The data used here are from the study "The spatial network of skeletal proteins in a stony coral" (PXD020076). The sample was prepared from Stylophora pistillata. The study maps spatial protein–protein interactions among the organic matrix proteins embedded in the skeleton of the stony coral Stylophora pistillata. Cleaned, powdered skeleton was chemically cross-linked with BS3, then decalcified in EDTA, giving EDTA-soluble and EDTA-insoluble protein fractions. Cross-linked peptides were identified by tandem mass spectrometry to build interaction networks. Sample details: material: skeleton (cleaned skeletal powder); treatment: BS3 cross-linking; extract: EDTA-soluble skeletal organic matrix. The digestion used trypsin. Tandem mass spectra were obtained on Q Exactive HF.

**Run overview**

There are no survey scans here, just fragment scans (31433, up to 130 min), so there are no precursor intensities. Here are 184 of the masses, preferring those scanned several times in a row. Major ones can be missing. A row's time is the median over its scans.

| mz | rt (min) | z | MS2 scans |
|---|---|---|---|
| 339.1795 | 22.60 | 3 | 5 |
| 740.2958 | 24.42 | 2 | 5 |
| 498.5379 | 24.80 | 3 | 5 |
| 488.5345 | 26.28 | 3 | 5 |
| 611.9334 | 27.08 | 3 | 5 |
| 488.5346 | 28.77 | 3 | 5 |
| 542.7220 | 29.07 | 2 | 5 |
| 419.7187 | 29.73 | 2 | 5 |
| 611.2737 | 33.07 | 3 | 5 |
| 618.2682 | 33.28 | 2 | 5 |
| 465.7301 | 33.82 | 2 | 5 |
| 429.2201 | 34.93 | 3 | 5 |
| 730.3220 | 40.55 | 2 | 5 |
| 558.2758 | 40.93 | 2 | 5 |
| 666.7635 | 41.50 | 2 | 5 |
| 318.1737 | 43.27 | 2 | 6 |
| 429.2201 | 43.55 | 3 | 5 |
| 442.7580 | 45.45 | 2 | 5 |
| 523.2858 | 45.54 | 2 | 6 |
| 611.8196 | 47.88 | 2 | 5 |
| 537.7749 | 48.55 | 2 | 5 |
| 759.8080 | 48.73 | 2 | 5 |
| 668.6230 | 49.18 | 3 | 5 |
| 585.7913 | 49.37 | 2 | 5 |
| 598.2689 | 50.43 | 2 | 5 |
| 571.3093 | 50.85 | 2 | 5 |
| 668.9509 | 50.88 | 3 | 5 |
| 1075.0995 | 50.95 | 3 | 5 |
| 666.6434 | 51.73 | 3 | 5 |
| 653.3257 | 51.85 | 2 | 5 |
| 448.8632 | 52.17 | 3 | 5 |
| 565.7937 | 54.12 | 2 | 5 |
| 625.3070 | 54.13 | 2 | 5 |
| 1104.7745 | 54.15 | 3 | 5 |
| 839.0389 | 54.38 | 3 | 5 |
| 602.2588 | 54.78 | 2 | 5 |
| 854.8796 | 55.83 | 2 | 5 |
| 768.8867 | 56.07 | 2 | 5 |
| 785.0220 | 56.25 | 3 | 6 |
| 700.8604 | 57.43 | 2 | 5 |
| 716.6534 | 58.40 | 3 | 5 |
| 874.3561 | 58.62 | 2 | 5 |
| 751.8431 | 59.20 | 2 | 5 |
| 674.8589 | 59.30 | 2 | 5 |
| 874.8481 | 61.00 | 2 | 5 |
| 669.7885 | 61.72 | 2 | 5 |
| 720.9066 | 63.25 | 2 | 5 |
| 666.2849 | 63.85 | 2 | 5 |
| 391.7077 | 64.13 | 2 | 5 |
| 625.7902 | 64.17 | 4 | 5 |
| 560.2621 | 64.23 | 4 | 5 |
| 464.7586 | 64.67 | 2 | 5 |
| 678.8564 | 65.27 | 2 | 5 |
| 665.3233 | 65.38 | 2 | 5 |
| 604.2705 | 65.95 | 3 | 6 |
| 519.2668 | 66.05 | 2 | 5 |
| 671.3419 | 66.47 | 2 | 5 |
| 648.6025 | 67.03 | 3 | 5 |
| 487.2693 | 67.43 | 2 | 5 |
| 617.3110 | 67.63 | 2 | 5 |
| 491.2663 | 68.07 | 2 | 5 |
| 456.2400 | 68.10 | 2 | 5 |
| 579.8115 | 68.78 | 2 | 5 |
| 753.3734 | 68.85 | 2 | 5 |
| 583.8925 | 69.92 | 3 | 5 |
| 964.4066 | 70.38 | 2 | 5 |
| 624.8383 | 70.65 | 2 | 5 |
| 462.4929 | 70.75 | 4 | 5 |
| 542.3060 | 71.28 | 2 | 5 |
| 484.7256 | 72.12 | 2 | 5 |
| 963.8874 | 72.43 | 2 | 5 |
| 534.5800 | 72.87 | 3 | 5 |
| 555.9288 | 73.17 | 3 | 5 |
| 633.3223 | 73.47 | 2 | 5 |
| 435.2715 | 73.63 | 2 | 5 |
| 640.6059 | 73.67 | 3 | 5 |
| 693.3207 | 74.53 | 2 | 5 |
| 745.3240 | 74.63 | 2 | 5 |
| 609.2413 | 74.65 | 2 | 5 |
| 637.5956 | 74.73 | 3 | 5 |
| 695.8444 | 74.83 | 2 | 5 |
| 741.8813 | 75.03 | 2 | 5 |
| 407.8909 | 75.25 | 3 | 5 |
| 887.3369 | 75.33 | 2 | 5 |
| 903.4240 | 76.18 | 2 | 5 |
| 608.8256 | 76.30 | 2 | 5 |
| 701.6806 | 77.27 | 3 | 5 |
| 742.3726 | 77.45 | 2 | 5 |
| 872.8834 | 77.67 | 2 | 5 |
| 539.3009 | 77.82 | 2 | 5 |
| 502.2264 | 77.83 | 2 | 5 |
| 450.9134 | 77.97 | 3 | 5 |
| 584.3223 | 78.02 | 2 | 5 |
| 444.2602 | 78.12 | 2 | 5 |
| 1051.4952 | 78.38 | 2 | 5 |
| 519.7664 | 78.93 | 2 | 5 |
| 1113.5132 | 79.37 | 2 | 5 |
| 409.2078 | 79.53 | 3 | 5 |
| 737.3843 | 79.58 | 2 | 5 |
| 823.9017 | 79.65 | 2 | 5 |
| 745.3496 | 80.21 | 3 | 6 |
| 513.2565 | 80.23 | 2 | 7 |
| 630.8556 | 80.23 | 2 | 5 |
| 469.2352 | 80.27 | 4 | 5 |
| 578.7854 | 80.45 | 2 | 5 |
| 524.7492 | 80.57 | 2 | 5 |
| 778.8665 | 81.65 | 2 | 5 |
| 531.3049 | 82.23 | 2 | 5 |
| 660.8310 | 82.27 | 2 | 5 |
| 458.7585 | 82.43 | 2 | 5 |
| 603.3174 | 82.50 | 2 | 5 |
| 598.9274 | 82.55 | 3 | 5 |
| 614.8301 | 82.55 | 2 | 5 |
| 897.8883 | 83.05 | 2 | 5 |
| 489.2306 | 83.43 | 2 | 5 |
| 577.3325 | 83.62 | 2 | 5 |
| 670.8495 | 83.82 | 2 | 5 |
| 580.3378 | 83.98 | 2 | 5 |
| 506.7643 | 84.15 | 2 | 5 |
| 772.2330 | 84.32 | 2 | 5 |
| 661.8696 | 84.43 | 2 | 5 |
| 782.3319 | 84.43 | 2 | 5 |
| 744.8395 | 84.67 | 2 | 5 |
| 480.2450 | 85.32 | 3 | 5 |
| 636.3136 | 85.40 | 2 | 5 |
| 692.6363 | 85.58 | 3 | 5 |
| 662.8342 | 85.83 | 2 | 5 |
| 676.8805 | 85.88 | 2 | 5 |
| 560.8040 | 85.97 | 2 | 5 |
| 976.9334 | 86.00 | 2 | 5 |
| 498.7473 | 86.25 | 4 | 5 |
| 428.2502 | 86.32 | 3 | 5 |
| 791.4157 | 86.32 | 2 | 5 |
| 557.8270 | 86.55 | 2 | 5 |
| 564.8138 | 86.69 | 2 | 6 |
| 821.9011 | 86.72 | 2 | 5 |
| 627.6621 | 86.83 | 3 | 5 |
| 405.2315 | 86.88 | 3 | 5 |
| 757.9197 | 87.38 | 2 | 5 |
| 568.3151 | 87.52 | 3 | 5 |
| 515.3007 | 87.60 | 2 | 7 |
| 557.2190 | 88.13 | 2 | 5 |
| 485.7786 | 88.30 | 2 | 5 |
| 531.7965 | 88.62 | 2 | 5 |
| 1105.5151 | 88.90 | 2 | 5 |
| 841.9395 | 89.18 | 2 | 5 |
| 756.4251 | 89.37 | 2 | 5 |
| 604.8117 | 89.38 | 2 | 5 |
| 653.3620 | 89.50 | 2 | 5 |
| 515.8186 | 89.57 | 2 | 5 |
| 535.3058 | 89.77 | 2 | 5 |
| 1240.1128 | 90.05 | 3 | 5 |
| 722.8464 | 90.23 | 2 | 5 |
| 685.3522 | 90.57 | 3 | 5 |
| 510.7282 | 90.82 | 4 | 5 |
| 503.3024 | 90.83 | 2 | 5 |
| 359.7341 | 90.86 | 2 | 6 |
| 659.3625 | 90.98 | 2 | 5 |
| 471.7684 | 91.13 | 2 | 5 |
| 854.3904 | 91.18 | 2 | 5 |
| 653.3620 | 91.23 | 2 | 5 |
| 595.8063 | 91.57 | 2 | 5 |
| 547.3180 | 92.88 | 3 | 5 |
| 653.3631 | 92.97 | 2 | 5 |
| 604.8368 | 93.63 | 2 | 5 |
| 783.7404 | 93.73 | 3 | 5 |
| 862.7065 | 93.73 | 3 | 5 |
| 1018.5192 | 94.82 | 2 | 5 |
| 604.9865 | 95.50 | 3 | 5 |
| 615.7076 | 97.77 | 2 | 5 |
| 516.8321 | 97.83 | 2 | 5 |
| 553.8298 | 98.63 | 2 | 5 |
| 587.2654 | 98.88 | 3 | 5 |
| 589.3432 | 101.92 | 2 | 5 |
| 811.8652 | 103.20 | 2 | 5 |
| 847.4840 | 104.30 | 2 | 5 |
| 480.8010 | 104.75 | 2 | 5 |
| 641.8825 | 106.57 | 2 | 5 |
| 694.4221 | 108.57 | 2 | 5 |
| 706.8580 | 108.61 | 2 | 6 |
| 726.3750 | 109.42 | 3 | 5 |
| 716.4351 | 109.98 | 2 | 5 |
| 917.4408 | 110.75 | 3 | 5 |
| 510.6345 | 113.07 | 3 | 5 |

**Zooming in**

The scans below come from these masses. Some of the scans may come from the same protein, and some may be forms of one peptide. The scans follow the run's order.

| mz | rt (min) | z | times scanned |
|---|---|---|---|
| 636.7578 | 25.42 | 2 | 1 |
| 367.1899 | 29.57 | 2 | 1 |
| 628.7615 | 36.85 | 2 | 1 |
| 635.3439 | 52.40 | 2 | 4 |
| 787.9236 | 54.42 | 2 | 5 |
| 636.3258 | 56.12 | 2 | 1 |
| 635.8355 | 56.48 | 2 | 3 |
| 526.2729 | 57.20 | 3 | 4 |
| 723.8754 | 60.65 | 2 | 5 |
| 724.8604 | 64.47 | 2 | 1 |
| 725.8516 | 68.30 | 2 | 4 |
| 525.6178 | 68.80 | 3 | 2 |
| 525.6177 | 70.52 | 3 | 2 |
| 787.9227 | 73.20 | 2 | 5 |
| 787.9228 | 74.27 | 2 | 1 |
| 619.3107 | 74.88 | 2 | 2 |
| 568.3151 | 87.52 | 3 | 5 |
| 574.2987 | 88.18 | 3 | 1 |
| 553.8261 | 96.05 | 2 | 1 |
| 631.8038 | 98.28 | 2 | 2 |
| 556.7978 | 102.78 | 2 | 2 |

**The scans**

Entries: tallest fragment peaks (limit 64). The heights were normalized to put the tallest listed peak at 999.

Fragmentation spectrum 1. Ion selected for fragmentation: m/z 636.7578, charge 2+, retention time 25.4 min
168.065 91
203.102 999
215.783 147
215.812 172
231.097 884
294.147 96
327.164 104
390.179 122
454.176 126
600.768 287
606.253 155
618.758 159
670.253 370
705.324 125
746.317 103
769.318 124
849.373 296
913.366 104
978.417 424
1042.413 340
Peptide matches:
1. TEEGSVSEC[Carbamidomethyl]M[Oxidation]K (very strong)
Interpreted peaks:
- y2+, 294.15
- y3+, 454.18
- y5+, 670.25
- y6+, 769.32
- y8+, 913.37
- y9+, 1042.41
- b2+, 231.10
- y3-CH4SO+, 390.18
- y5-CH4SO+, 606.25
- y6-CH4SO+, 705.32
- y8-CH4SO+, 849.37
- y9-CH4SO+, 978.42
- a2+, 203.10

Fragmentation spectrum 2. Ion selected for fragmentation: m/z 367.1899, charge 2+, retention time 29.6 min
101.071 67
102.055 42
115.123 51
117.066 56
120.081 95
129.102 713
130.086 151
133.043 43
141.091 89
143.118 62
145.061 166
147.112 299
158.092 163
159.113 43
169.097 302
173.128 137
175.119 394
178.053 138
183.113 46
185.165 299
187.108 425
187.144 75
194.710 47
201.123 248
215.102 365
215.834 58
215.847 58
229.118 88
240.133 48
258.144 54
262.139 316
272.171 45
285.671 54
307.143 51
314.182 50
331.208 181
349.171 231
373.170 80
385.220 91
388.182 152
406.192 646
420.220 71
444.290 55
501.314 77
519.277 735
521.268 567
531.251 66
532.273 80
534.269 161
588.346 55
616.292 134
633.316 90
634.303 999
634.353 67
Peptide matches:
1. VDLGSDK (very strong)
Interpreted peaks:
- y1+, 147.11
- y2+, 262.14
- y3+, 349.17
- y4+, 406.19
- y5+, 519.28
- y6+, 634.30
- b2+, 215.10
- y1-H2O+, 129.10
- y1-NH3+, 130.09
- y4-H2O+, 388.18
- y6-H2O+, 616.29
- a2+, 187.11
- GS-CO internal, 117.07
- GS internal, 145.06
- DL-CO internal, 201.12
- DL internal, 229.12
- LGS-H2O internal, 240.13
- LGS internal, 258.14
- DLGS internal, 373.17

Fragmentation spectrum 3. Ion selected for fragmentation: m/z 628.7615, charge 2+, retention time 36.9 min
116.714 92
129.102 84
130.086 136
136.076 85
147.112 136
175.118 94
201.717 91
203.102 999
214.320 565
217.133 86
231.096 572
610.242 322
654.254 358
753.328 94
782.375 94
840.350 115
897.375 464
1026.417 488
Against scan 1, the neutral mass is about 15.99 Da lighter. The peaks in common include that scan's b2+. Moved by the same mass: scan 1's y5+ to 654.25, y6+ to 753.33, y8+ to 897.38, y9+ to 1026.42.
Peptide matches:
1. TEEGSVSEC[Carbamidomethyl]MK (very strong)
Interpreted peaks:
- y1+, 147.11
- y5+, 654.25
- y6+, 753.33
- y7+, 840.35
- y8+, 897.38
- y9+, 1026.42
- b2+, 231.10
- y1-H2O+, 129.10
- y1-NH3+, 130.09
- a2+, 203.10

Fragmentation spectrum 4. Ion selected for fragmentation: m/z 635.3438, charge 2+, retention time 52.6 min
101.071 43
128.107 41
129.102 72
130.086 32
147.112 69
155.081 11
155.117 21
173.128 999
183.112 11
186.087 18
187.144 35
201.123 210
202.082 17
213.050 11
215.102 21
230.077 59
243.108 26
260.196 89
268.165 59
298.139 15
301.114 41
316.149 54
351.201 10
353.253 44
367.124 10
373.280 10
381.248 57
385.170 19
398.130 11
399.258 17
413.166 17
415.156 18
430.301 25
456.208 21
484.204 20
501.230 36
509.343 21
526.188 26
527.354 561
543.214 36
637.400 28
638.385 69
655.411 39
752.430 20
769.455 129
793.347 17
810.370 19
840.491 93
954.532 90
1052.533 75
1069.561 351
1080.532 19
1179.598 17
Peptide matches:
1. TVDNANQPGLLK (very strong)
Interpreted peaks:
- y1+, 147.11
- y2+, 260.20
- y3+, 373.28
- y4+, 430.30
- y5+, 527.35
- y6+, 655.41
- y7+, 769.46
- y8+, 840.49
- y9+, 954.53
- y10+, 1069.56
- b2+, 201.12
- b3+, 316.15
- b5+, 501.23
- y1-H2O+, 129.10
- y1-NH3+, 130.09
- y6-NH3+, 638.39
- y7-NH3+, 752.43
- y10-NH3+, 1052.53
- b2-H2O+, 183.11
- b3-H2O+, 298.14
- b4-NH3+, 413.17
- b5-NH3+, 484.20
- a2+, 173.13
- PG internal, 155.08
- NA internal, 186.09
- DN-CO internal, 202.08
- VD internal, 215.10
- DN internal, 230.08
- NQ internal, 243.11
- PGL internal, 268.17
- DNA internal, 301.11
- PGLL internal, 381.25
- DNAN internal, 415.16
- Q immonium, 101.07

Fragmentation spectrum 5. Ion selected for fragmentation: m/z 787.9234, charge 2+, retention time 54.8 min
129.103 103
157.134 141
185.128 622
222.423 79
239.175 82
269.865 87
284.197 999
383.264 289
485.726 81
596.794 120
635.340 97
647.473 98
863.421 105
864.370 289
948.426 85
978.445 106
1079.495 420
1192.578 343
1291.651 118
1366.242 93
Peptide matches:
1. ALVVITDNNSGTDKK (very strong)
Interpreted peaks:
- y6+, 635.34
- y8+, 863.42
- y9+, 978.45
- y10+, 1079.50
- y11+, 1192.58
- y11++, 596.79
- y12+, 1291.65
- b2+, 185.13
- b3+, 284.20
- b4+, 383.26
- y1-H2O+, 129.10
- a2+, 157.13

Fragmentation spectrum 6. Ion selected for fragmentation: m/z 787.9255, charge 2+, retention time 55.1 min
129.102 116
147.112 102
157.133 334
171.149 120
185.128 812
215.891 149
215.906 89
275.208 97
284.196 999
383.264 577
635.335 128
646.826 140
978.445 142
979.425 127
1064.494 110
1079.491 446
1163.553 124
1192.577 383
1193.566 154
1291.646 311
The same precursor as scan 5 and at about the same time. The peaks in common include that scan's b2+, b3+, b4+, y6+, y9+, y10+, y11+ and y12+.
Peptide matches:
1. ALVVITDNNSGTDKK (very strong)
Interpreted peaks:
- y1+, 147.11
- y2+, 275.21
- y6+, 635.34
- y9+, 978.45
- y10+, 1079.49
- y11+, 1192.58
- y12+, 1291.65
- b2+, 185.13
- b3+, 284.20
- b4+, 383.26
- y1-H2O+, 129.10
- a2+, 157.13

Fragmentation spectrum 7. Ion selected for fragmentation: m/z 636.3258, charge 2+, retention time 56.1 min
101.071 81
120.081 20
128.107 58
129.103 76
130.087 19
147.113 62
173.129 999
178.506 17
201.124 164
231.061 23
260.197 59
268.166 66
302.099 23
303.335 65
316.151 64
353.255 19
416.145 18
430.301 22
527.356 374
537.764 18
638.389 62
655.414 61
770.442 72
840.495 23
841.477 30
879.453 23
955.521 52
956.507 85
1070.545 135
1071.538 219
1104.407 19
Compared with scan 4, the neutral mass is about 1.96 Da heavier. Shared peaks include that scan's b2+, b3+, y1+, y2+, y4+, y5+ and y6+. Shifted by that mass: scan 4's y9+ to 956.51, y10+ to 1071.54.
Peptide matches:
1. TVDN[Deamidated]AN[Deamidated]QPGLLK (very strong)
Interpreted peaks:
- y1+, 147.11
- y2+, 260.20
- y4+, 430.30
- y5+, 527.36
- y6+, 655.41
- y7+, 770.44
- y8+, 841.48
- y9+, 956.51
- y10+, 1071.54
- b2+, 201.12
- b3+, 316.15
- y1-H2O+, 129.10
- y1-NH3+, 130.09
- y6-NH3+, 638.39
- a2+, 173.13
- DN[Deamidated] internal, 231.06
- PGL internal, 268.17
- DN[Deamidated]A internal, 302.10
- Q immonium, 101.07

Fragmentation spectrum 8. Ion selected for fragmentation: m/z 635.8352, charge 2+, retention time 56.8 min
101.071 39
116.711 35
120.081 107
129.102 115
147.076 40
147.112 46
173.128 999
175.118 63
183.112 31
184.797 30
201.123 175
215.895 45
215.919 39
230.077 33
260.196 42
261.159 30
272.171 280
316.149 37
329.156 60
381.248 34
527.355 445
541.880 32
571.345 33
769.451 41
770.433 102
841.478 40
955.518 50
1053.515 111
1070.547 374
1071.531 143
Against scan 7, the neutral mass is about 0.98 Da lighter. Shared peaks include scan 7's b2+, b3+, y1+, y2+, y5+, y7+ and y8+. Moved by the same mass: that scan's y9+ to 955.52, y10+ to 1070.55.
Peptide matches:
1. TVDNAN[Deamidated]QPGLLK (moderate)
2. TVDNANQ[Deamidated]PGLLK (very weak)
The peaks do not settle the modification site.
Interpreted peaks, assuming the first:
- y1+, 147.11
- y2+, 260.20
- y5+, 527.36
- y7+, 770.43
- y8+, 841.48
- y9+, 955.52
- y10+, 1070.55
- b2+, 201.12
- b3+, 316.15
- y1-H2O+, 129.10
- y10-NH3+, 1053.52
- b2-H2O+, 183.11
- a2+, 173.13
- DN internal, 230.08
- PGLL internal, 381.25
- Q immonium, 101.07

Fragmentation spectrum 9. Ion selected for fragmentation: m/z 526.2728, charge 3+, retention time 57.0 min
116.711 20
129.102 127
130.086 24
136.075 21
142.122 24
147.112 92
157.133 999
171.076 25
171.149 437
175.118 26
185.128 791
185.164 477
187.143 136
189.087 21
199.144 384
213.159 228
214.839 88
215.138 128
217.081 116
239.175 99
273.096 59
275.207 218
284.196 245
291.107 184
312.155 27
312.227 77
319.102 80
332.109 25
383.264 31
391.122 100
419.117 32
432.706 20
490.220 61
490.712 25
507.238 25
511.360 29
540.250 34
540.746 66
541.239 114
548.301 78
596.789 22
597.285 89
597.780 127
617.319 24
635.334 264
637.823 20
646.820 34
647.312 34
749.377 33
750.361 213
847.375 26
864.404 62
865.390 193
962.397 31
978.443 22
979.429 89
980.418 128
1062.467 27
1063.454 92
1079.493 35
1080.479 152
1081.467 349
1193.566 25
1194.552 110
Peptide matches:
1. ALVVITDN[Deamidated]N[Deamidated]SGTDKK (very weak)
Interpreted peaks:
- y1+, 147.11
- y2+, 275.21
- y5+, 548.30
- y6+, 635.33
- y7+, 750.36
- y8+, 865.39
- y9+, 980.42
- y9++, 490.71
- y10+, 1081.47
- y10++, 541.24
- y11+, 1194.55
- y11++, 597.78
- y12++, 647.31
- b2+, 185.13
- b3+, 284.20
- b4+, 383.26
- y1-H2O+, 129.10
- y1-NH3+, 130.09
- y6-H2O+, 617.32
- y8-H2O+, 847.38
- y9-H2O+, 962.40
- y10-H2O+, 1063.45
- a2+, 157.13
- VV-CO internal, 171.15
- LV-CO internal, 185.16
- IT-CO internal, 187.14
- TD-CO internal, 189.09
- VV internal, 199.14
- LV internal, 213.16
- IT internal, 215.14
- TD internal, 217.08
- LVV internal, 312.23
- TDN[Deamidated] internal, 332.11

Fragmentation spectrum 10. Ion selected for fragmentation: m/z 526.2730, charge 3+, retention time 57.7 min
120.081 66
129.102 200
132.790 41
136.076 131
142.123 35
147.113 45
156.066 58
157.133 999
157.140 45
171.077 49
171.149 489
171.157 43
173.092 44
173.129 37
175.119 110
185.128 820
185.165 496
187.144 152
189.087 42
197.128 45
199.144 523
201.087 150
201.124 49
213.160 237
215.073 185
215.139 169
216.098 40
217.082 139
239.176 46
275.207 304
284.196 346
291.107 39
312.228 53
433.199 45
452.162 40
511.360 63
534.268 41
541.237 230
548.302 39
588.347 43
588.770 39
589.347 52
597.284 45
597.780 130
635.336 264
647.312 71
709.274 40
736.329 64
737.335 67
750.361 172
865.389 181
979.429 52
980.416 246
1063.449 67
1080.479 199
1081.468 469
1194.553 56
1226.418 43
Relative to scan 6, the neutral mass is about 1.96 Da heavier. The peaks in common include that scan's b2+, b3+, y1+, y2+ and y6+. Moved by the same mass: scan 6's y9+ to 980.42, y10+ to 1081.47, y11+ to 1194.55.
Peptide matches:
1. ALVVITDN[Deamidated]N[Deamidated]SGTDKK (very strong)
Interpreted peaks:
- y1+, 147.11
- y2+, 275.21
- y5+, 548.30
- y6+, 635.34
- y7+, 750.36
- y8+, 865.39
- y8++, 433.20
- y9+, 980.42
- y10+, 1081.47
- y10++, 541.24
- y11+, 1194.55
- y11++, 597.78
- y12++, 647.31
- b2+, 185.13
- b3+, 284.20
- y1-H2O+, 129.10
- y10-H2O+, 1063.45
- y11-H2O++, 588.77
- a2+, 157.13
- VV-CO internal, 171.15
- LV-CO internal, 185.17
- IT-CO internal, 187.14
- TD-CO internal, 189.09
- IT-H2O internal, 197.13
- VV internal, 199.14
- LV internal, 213.16
- IT internal, 215.14
- TD internal, 217.08
- LVV internal, 312.23

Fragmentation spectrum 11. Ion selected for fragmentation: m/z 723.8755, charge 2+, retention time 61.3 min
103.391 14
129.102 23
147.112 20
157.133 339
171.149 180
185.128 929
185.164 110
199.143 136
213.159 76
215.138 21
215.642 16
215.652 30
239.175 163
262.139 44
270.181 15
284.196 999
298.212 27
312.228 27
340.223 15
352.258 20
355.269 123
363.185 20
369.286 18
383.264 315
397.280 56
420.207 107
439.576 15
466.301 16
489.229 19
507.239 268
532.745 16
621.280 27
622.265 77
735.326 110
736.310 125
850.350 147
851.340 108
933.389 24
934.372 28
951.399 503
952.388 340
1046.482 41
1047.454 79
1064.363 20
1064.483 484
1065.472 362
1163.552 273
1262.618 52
Against scan 5, the neutral mass is about 128.10 Da lighter. The peaks in common include that scan's b2+, b3+ and b4+. Shifted by that mass: that scan's y6+ to 507.24 (y5+ here), y8+ to 735.33 (y7+ here), y9+ to 850.35 (y8+ here), y10+ to 951.40 (y9+ here), y11+ to 1064.48 (y10+ here).
Peptide matches:
1. ALVVITDNNSGTDK (very strong)
Interpreted peaks:
- y1+, 147.11
- y2+, 262.14
- y3+, 363.19
- y4+, 420.21
- y5+, 507.24
- y6+, 621.28
- y7+, 735.33
- y8+, 850.35
- y9+, 951.40
- y10+, 1064.48
- y10++, 532.75
- y11+, 1163.55
- y12+, 1262.62
- b2+, 185.13
- b3+, 284.20
- b4+, 383.26
- y1-H2O+, 129.10
- y5-H2O+, 489.23
- y9-H2O+, 933.39
- y9-NH3+, 934.37
- y10-H2O+, 1046.48
- y10-NH3+, 1047.45
- a2+, 157.13
- a4+, 355.27
- VV-CO internal, 171.15
- LV-CO internal, 185.16
- VV internal, 199.14
- LV internal, 213.16
- IT internal, 215.14
- LVV internal, 312.23

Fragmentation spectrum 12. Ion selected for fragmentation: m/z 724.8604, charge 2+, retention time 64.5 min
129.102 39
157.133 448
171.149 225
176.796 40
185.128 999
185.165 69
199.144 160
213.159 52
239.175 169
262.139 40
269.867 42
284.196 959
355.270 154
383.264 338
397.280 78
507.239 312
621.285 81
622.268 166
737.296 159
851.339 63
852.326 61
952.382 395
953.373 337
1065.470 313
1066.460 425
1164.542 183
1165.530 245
Against scan 11, the neutral mass is about 1.97 Da heavier. The peaks in common include that scan's b2+, b3+, b4+, y2+ and y5+. Moved by the same mass: that scan's y7+ to 737.30, y8+ to 852.33, y9+ to 953.37, y10+ to 1066.46, y11+ to 1165.53.
Peptide matches:
1. ALVVITDN[Deamidated]N[Deamidated]SGTDK (very strong)
Interpreted peaks:
- y2+, 262.14
- y5+, 507.24
- y6+, 622.27
- y7+, 737.30
- y8+, 852.33
- y9+, 953.37
- y10+, 1066.46
- y11+, 1165.53
- b2+, 185.13
- b3+, 284.20
- b4+, 383.26
- y1-H2O+, 129.10
- a2+, 157.13
- a4+, 355.27
- VV-CO internal, 171.15
- LV-CO internal, 185.17
- VV internal, 199.14
- LV internal, 213.16

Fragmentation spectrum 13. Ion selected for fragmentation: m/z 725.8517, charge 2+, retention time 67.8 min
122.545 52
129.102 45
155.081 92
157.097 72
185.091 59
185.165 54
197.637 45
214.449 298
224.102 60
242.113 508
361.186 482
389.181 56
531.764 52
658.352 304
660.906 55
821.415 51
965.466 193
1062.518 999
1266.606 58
Peptide matches:
1. SPGFPGSYPPSTTR (strong)
Interpreted peaks:
- y6+, 658.35
- y7+, 821.42
- y9+, 965.47
- y10+, 1062.52
- y10++, 531.76
- y12+, 1266.61
- b2+, 185.09
- b3+, 242.11
- b4+, 389.18
- b3-H2O+, 224.10
- a2+, 157.10
- a4+, 361.19
- PG internal, 155.08

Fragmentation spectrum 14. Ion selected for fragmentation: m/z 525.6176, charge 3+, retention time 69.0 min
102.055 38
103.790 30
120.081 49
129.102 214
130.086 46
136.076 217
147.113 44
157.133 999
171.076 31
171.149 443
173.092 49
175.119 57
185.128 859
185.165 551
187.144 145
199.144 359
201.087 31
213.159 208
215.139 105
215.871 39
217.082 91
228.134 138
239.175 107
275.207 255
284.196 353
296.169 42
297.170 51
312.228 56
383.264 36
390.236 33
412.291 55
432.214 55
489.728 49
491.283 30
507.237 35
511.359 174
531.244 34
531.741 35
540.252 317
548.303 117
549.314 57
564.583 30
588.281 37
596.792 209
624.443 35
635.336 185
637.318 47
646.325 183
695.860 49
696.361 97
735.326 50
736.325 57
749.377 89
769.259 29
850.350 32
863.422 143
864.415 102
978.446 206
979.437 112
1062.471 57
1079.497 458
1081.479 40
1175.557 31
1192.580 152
The same neutral mass as scan 5, at another charge, but 14 min later. Recurring here: that scan's b3+, b4+, y6+, y8+, y9+, y10+, y11+ and y11++.
Peptide matches:
1. ALVVITDNNSGTDKK (very strong)
Interpreted peaks:
- y1+, 147.11
- y2+, 275.21
- y3+, 390.24
- y4+, 491.28
- y5+, 548.30
- y6+, 635.34
- y7+, 749.38
- y8+, 863.42
- y8++, 432.21
- y9+, 978.45
- y9++, 489.73
- y10+, 1079.50
- y10++, 540.25
- y11+, 1192.58
- y11++, 596.79
- y12++, 646.33
- y13++, 695.86
- b2+, 185.13
- b3+, 284.20
- b4+, 383.26
- y1-H2O+, 129.10
- y1-NH3+, 130.09
- y10-NH3+, 1062.47
- y10-H2O++, 531.24
- y10-NH3++, 531.74
- y11-NH3+, 1175.56
- y11-NH3++, 588.28
- y12-H2O++, 637.32
- a2+, 157.13
- VV-CO internal, 171.15
- LV-CO internal, 185.17
- IT-CO internal, 187.14
- VV internal, 199.14
- LV internal, 213.16
- IT internal, 215.14
- TD internal, 217.08
- LVV internal, 312.23

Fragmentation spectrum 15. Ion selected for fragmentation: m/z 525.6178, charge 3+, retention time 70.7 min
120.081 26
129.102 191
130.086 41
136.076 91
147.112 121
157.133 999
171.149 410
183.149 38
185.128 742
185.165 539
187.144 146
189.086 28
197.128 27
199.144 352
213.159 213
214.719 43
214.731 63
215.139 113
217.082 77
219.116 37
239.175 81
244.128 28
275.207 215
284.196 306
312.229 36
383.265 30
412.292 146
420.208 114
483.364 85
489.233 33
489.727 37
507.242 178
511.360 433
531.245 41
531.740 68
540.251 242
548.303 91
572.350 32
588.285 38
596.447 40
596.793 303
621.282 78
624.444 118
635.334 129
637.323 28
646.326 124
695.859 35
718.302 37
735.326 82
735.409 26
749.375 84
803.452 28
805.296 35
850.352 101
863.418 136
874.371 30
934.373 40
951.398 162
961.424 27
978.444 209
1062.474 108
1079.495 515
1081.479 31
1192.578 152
The same precursor as scan 14, but 2 min later. Recurring here: scan 14's y9+, y9++, y10+, y10++, y11+, y11++, y12++ and y13++.
Peptide matches:
1. ALVVITDNNSGTDKK (very strong)
Interpreted peaks:
- y1+, 147.11
- y2+, 275.21
- y5+, 548.30
- y6+, 635.33
- y7+, 749.38
- y8+, 863.42
- y9+, 978.44
- y9++, 489.73
- y10+, 1079.50
- y10++, 540.25
- y11+, 1192.58
- y11++, 596.79
- y12++, 646.33
- y13++, 695.86
- b2+, 185.13
- b3+, 284.20
- b4+, 383.27
- y1-H2O+, 129.10
- y1-NH3+, 130.09
- y9-NH3+, 961.42
- y10-NH3+, 1062.47
- y10-H2O++, 531.25
- y10-NH3++, 531.74
- y11-NH3++, 588.29
- y12-H2O++, 637.32
- a2+, 157.13
- VV-CO internal, 171.15
- LV-CO internal, 185.17
- IT-CO internal, 187.14
- TD-CO internal, 189.09
- IT-H2O internal, 197.13
- VV internal, 199.14
- LV internal, 213.16
- IT internal, 215.14
- TD internal, 217.08
- DK internal, 244.13
- LVV internal, 312.23

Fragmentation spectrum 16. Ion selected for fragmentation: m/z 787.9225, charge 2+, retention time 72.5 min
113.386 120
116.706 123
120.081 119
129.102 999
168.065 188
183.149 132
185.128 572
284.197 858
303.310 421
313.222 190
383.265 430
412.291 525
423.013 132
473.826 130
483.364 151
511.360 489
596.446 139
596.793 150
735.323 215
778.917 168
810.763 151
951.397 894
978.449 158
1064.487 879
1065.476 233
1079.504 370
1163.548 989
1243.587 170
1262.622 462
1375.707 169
Against scan 11, this peptide measures about 128.09 Da heavier. Shared peaks include that scan's y7+, y9+, y10+, y11+ and y12+. Shifted by that mass: scan 11's b2+ to 313.22 (b3+ here), b3+ to 412.29 (b4+ here), b4+ to 511.36 (b5+ here).
Peptide matches:
1. KALVVITDNNSGTDK (strong)
Interpreted peaks:
- y7+, 735.32
- y9+, 951.40
- y10+, 1064.49
- y11+, 1163.55
- y12+, 1262.62
- y13+, 1375.71
- b3+, 313.22
- b4+, 412.29
- b5+, 511.36
- y1-H2O+, 129.10
- a5+, 483.36
- p-H2O++, 778.92
- AL internal, 185.13
- ALV internal, 284.20
- ALVV internal, 383.27

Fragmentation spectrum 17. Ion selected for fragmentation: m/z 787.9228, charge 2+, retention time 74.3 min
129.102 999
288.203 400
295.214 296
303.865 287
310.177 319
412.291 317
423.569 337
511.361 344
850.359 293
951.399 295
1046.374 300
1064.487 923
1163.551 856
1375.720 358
The same precursor as scan 16, but 2 min later. Recurring here: scan 16's b4+, b5+, y9+, y10+, y11+ and y13+.
Peptide matches:
1. KALVVITDNNSGTDK (strong)
Interpreted peaks:
- y8+, 850.36
- y9+, 951.40
- y10+, 1064.49
- y11+, 1163.55
- y13+, 1375.72
- b4+, 412.29
- b5+, 511.36
- y1-H2O+, 129.10
- b3-H2O+, 295.21

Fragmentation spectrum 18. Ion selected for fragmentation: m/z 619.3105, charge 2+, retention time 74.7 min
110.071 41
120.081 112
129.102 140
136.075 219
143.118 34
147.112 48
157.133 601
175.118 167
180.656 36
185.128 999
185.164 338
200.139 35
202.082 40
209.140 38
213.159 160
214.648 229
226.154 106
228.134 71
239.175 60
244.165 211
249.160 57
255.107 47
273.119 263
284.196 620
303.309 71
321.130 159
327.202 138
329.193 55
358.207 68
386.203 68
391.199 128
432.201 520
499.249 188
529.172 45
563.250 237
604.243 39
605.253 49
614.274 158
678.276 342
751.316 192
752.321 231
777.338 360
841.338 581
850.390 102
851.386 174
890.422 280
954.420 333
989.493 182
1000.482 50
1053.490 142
Peptide matches:
1. ALVLYDGDM[Oxidation]PK (very strong)
Interpreted peaks:
- y1+, 147.11
- y2+, 244.17
- y3+, 391.20
- y5+, 563.25
- y6+, 678.28
- y7+, 841.34
- y8+, 954.42
- y9+, 1053.49
- b2+, 185.13
- b3+, 284.20
- y1-H2O+, 129.10
- y2-H2O+, 226.15
- y3-CH4SO+, 327.20
- y5-CH4SO+, 499.25
- y5-H2O++, 273.12
- y6-CH4SO+, 614.27
- y7-CH4SO+, 777.34
- y8-CH4SO+, 890.42
- y9-CH4SO+, 989.49
- a2+, 157.13
- LV-CO internal, 185.16
- LV internal, 213.16
- Y immonium, 136.08

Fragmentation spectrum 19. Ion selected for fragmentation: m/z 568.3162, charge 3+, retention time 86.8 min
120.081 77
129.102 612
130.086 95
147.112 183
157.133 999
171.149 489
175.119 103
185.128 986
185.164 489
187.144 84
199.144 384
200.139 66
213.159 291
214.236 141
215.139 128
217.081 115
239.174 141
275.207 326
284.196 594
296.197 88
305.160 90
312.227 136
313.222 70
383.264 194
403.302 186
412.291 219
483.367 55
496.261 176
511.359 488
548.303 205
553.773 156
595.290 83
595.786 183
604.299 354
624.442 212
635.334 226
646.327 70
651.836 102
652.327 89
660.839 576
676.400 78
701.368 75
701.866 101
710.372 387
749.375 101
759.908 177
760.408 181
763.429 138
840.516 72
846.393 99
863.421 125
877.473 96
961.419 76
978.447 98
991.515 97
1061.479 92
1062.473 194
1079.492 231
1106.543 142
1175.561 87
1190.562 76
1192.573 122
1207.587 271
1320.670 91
Peptide matches: unassigned

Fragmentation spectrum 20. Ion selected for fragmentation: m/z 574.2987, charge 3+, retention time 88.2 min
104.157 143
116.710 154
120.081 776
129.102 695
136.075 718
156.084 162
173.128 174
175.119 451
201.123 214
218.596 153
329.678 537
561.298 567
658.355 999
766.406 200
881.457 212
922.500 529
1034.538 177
Peptide matches:
1. LRSPGFPGSYPPSTTR picked at isotope +1 (strong)
Interpreted peaks:
- y1+, 175.12
- y5+, 561.30
- y6++, 329.68
- b6+, 658.36
- b9-H2O+, 881.46
- F immonium, 120.08
- Y immonium, 136.08

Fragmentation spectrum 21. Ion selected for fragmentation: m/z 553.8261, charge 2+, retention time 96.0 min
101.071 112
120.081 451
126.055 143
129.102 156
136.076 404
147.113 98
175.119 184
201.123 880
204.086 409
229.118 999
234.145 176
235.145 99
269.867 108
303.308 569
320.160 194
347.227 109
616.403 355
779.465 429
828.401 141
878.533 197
Peptide matches:
1. VEVYGVLISK (very strong)
Interpreted peaks:
- y1+, 147.11
- y2+, 234.15
- y3+, 347.23
- y6+, 616.40
- y7+, 779.47
- y8+, 878.53
- b2+, 229.12
- y1-H2O+, 129.10
- a2+, 201.12
- VYG internal, 320.16
- Y immonium, 136.08

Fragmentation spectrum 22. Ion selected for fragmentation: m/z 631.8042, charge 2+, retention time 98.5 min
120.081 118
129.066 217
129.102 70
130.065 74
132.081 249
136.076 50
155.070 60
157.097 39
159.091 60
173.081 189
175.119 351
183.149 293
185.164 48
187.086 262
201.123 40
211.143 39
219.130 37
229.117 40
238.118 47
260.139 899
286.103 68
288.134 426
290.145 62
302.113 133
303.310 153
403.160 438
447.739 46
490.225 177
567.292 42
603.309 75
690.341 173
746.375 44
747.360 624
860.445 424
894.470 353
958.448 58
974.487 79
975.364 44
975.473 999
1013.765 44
Peptide matches:
1. TWDLGSLAEDR (very strong)
Interpreted peaks:
- y1+, 175.12
- y2+, 290.15
- y4+, 490.23
- y5+, 603.31
- y6+, 690.34
- y7+, 747.36
- y8+, 860.45
- y9+, 975.47
- b2+, 288.13
- b3+, 403.16
- y9-NH3+, 958.45
- a2+, 260.14
- SL internal, 201.12
- DL internal, 229.12
- WD internal, 302.11
- W immonium, 159.09

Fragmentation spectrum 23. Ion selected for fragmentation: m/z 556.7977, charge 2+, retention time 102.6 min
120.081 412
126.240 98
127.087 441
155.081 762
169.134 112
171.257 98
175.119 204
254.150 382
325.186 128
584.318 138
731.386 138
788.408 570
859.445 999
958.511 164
Peptide matches:
1. GPVAGFVYFR (very strong)
Interpreted peaks:
- y1+, 175.12
- y4+, 584.32
- y5+, 731.39
- y6+, 788.41
- y7+, 859.45
- y8+, 958.51
- b2+, 155.08
- b3+, 254.15
- b4+, 325.19
- a2+, 127.09
- F immonium, 120.08

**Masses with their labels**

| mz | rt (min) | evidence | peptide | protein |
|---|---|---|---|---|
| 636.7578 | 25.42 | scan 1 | TEEGSVSEC[Carbamidomethyl]M[Oxidation]K | Putative serine/threonine-protein kinase (A0A2B4RCV4) |
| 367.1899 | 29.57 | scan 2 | VDLGSDK | a variant or close relative of ptprf |
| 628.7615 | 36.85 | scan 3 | TEEGSVSEC[Carbamidomethyl]MK | Putative serine/threonine-protein kinase (A0A2B4RCV4) |
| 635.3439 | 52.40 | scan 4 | TVDNANQPGLLK | CUB domain-containing protein (A0A2B4SXD0) |
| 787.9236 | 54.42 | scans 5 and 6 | ALVVITDNNSGTDKK | Hemicentin-like protein (M1HHN9) |
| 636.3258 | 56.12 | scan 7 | TVDN[Deamidated]AN[Deamidated]QPGLLK | CUB domain-containing protein (A0A2B4SXD0) |
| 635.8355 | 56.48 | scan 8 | TVDNAN[Deamidated]QPGLLK (site uncertain) | CUB domain-containing protein (A0A2B4SXD0) |
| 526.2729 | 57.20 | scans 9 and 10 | ALVVITDN[Deamidated]N[Deamidated]SGTDKK | Hemicentin-like protein (M1HHN9) |
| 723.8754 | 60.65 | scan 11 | ALVVITDNNSGTDK | Hemicentin-like protein (M1HHN9) |
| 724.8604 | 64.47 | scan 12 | ALVVITDN[Deamidated]N[Deamidated]SGTDK | Hemicentin-like protein (M1HHN9) |
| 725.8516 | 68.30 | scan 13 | SPGFPGSYPPSTTR | CUB domain-containing protein (A0A2B4SXD0) |
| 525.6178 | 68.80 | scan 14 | ALVVITDNNSGTDKK | Hemicentin-like protein (M1HHN9) |
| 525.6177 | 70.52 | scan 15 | ALVVITDNNSGTDKK | Hemicentin-like protein (M1HHN9) |
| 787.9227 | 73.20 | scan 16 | KALVVITDNNSGTDK | Hemicentin-like protein (M1HHN9) |
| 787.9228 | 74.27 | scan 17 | KALVVITDNNSGTDK | Hemicentin-like protein (M1HHN9) |
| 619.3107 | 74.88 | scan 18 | ALVLYDGDM[Oxidation]PK | Putative serine/threonine-protein kinase (A0A2B4RCV4) |
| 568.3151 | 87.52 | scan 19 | unassigned | - |
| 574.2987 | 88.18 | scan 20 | LRSPGFPGSYPPSTTR picked at isotope +1 | CUB domain-containing protein (A0A2B4SXD0) |
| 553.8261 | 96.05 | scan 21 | VEVYGVLISK | ptprf |
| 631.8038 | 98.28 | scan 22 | TWDLGSLAEDR | CUB domain-containing protein (A0A2B4SXD0) |
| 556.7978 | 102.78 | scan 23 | GPVAGFVYFR | Putative serine/threonine-protein kinase (A0A2B4RCV4) |

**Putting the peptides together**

- Scans 1, 3, 18 and 23: 3 peptides of Putative serine/threonine-protein kinase (AWC38_SpisGene21655, A0A2B4RCV4). These scans cover residues 744-754, 774-783 and 1290-1300 of its 1384 residues.
- Scans 2 and 21: 2 peptides of Receptor-type tyrosine-protein phosphatase F (ptprf, A0A2B4RC78) or of its close relatives.
- Scans 4, 7, 8, 13, 20 and 22: 4 peptides of CUB domain-containing protein (AWC38_SpisGene1633, A0A2B4SXD0). These scans cover residues 28-39 and 150-176 of its 330 residues.
- Scans 5, 6, 10, 11, 12, 14, 15, 16 and 17: 3 peptides of Hemicentin-like protein (g11674, M1HHN9). These scans cover residues 385-400 of its 424 residues. Scan 9 may belong here too.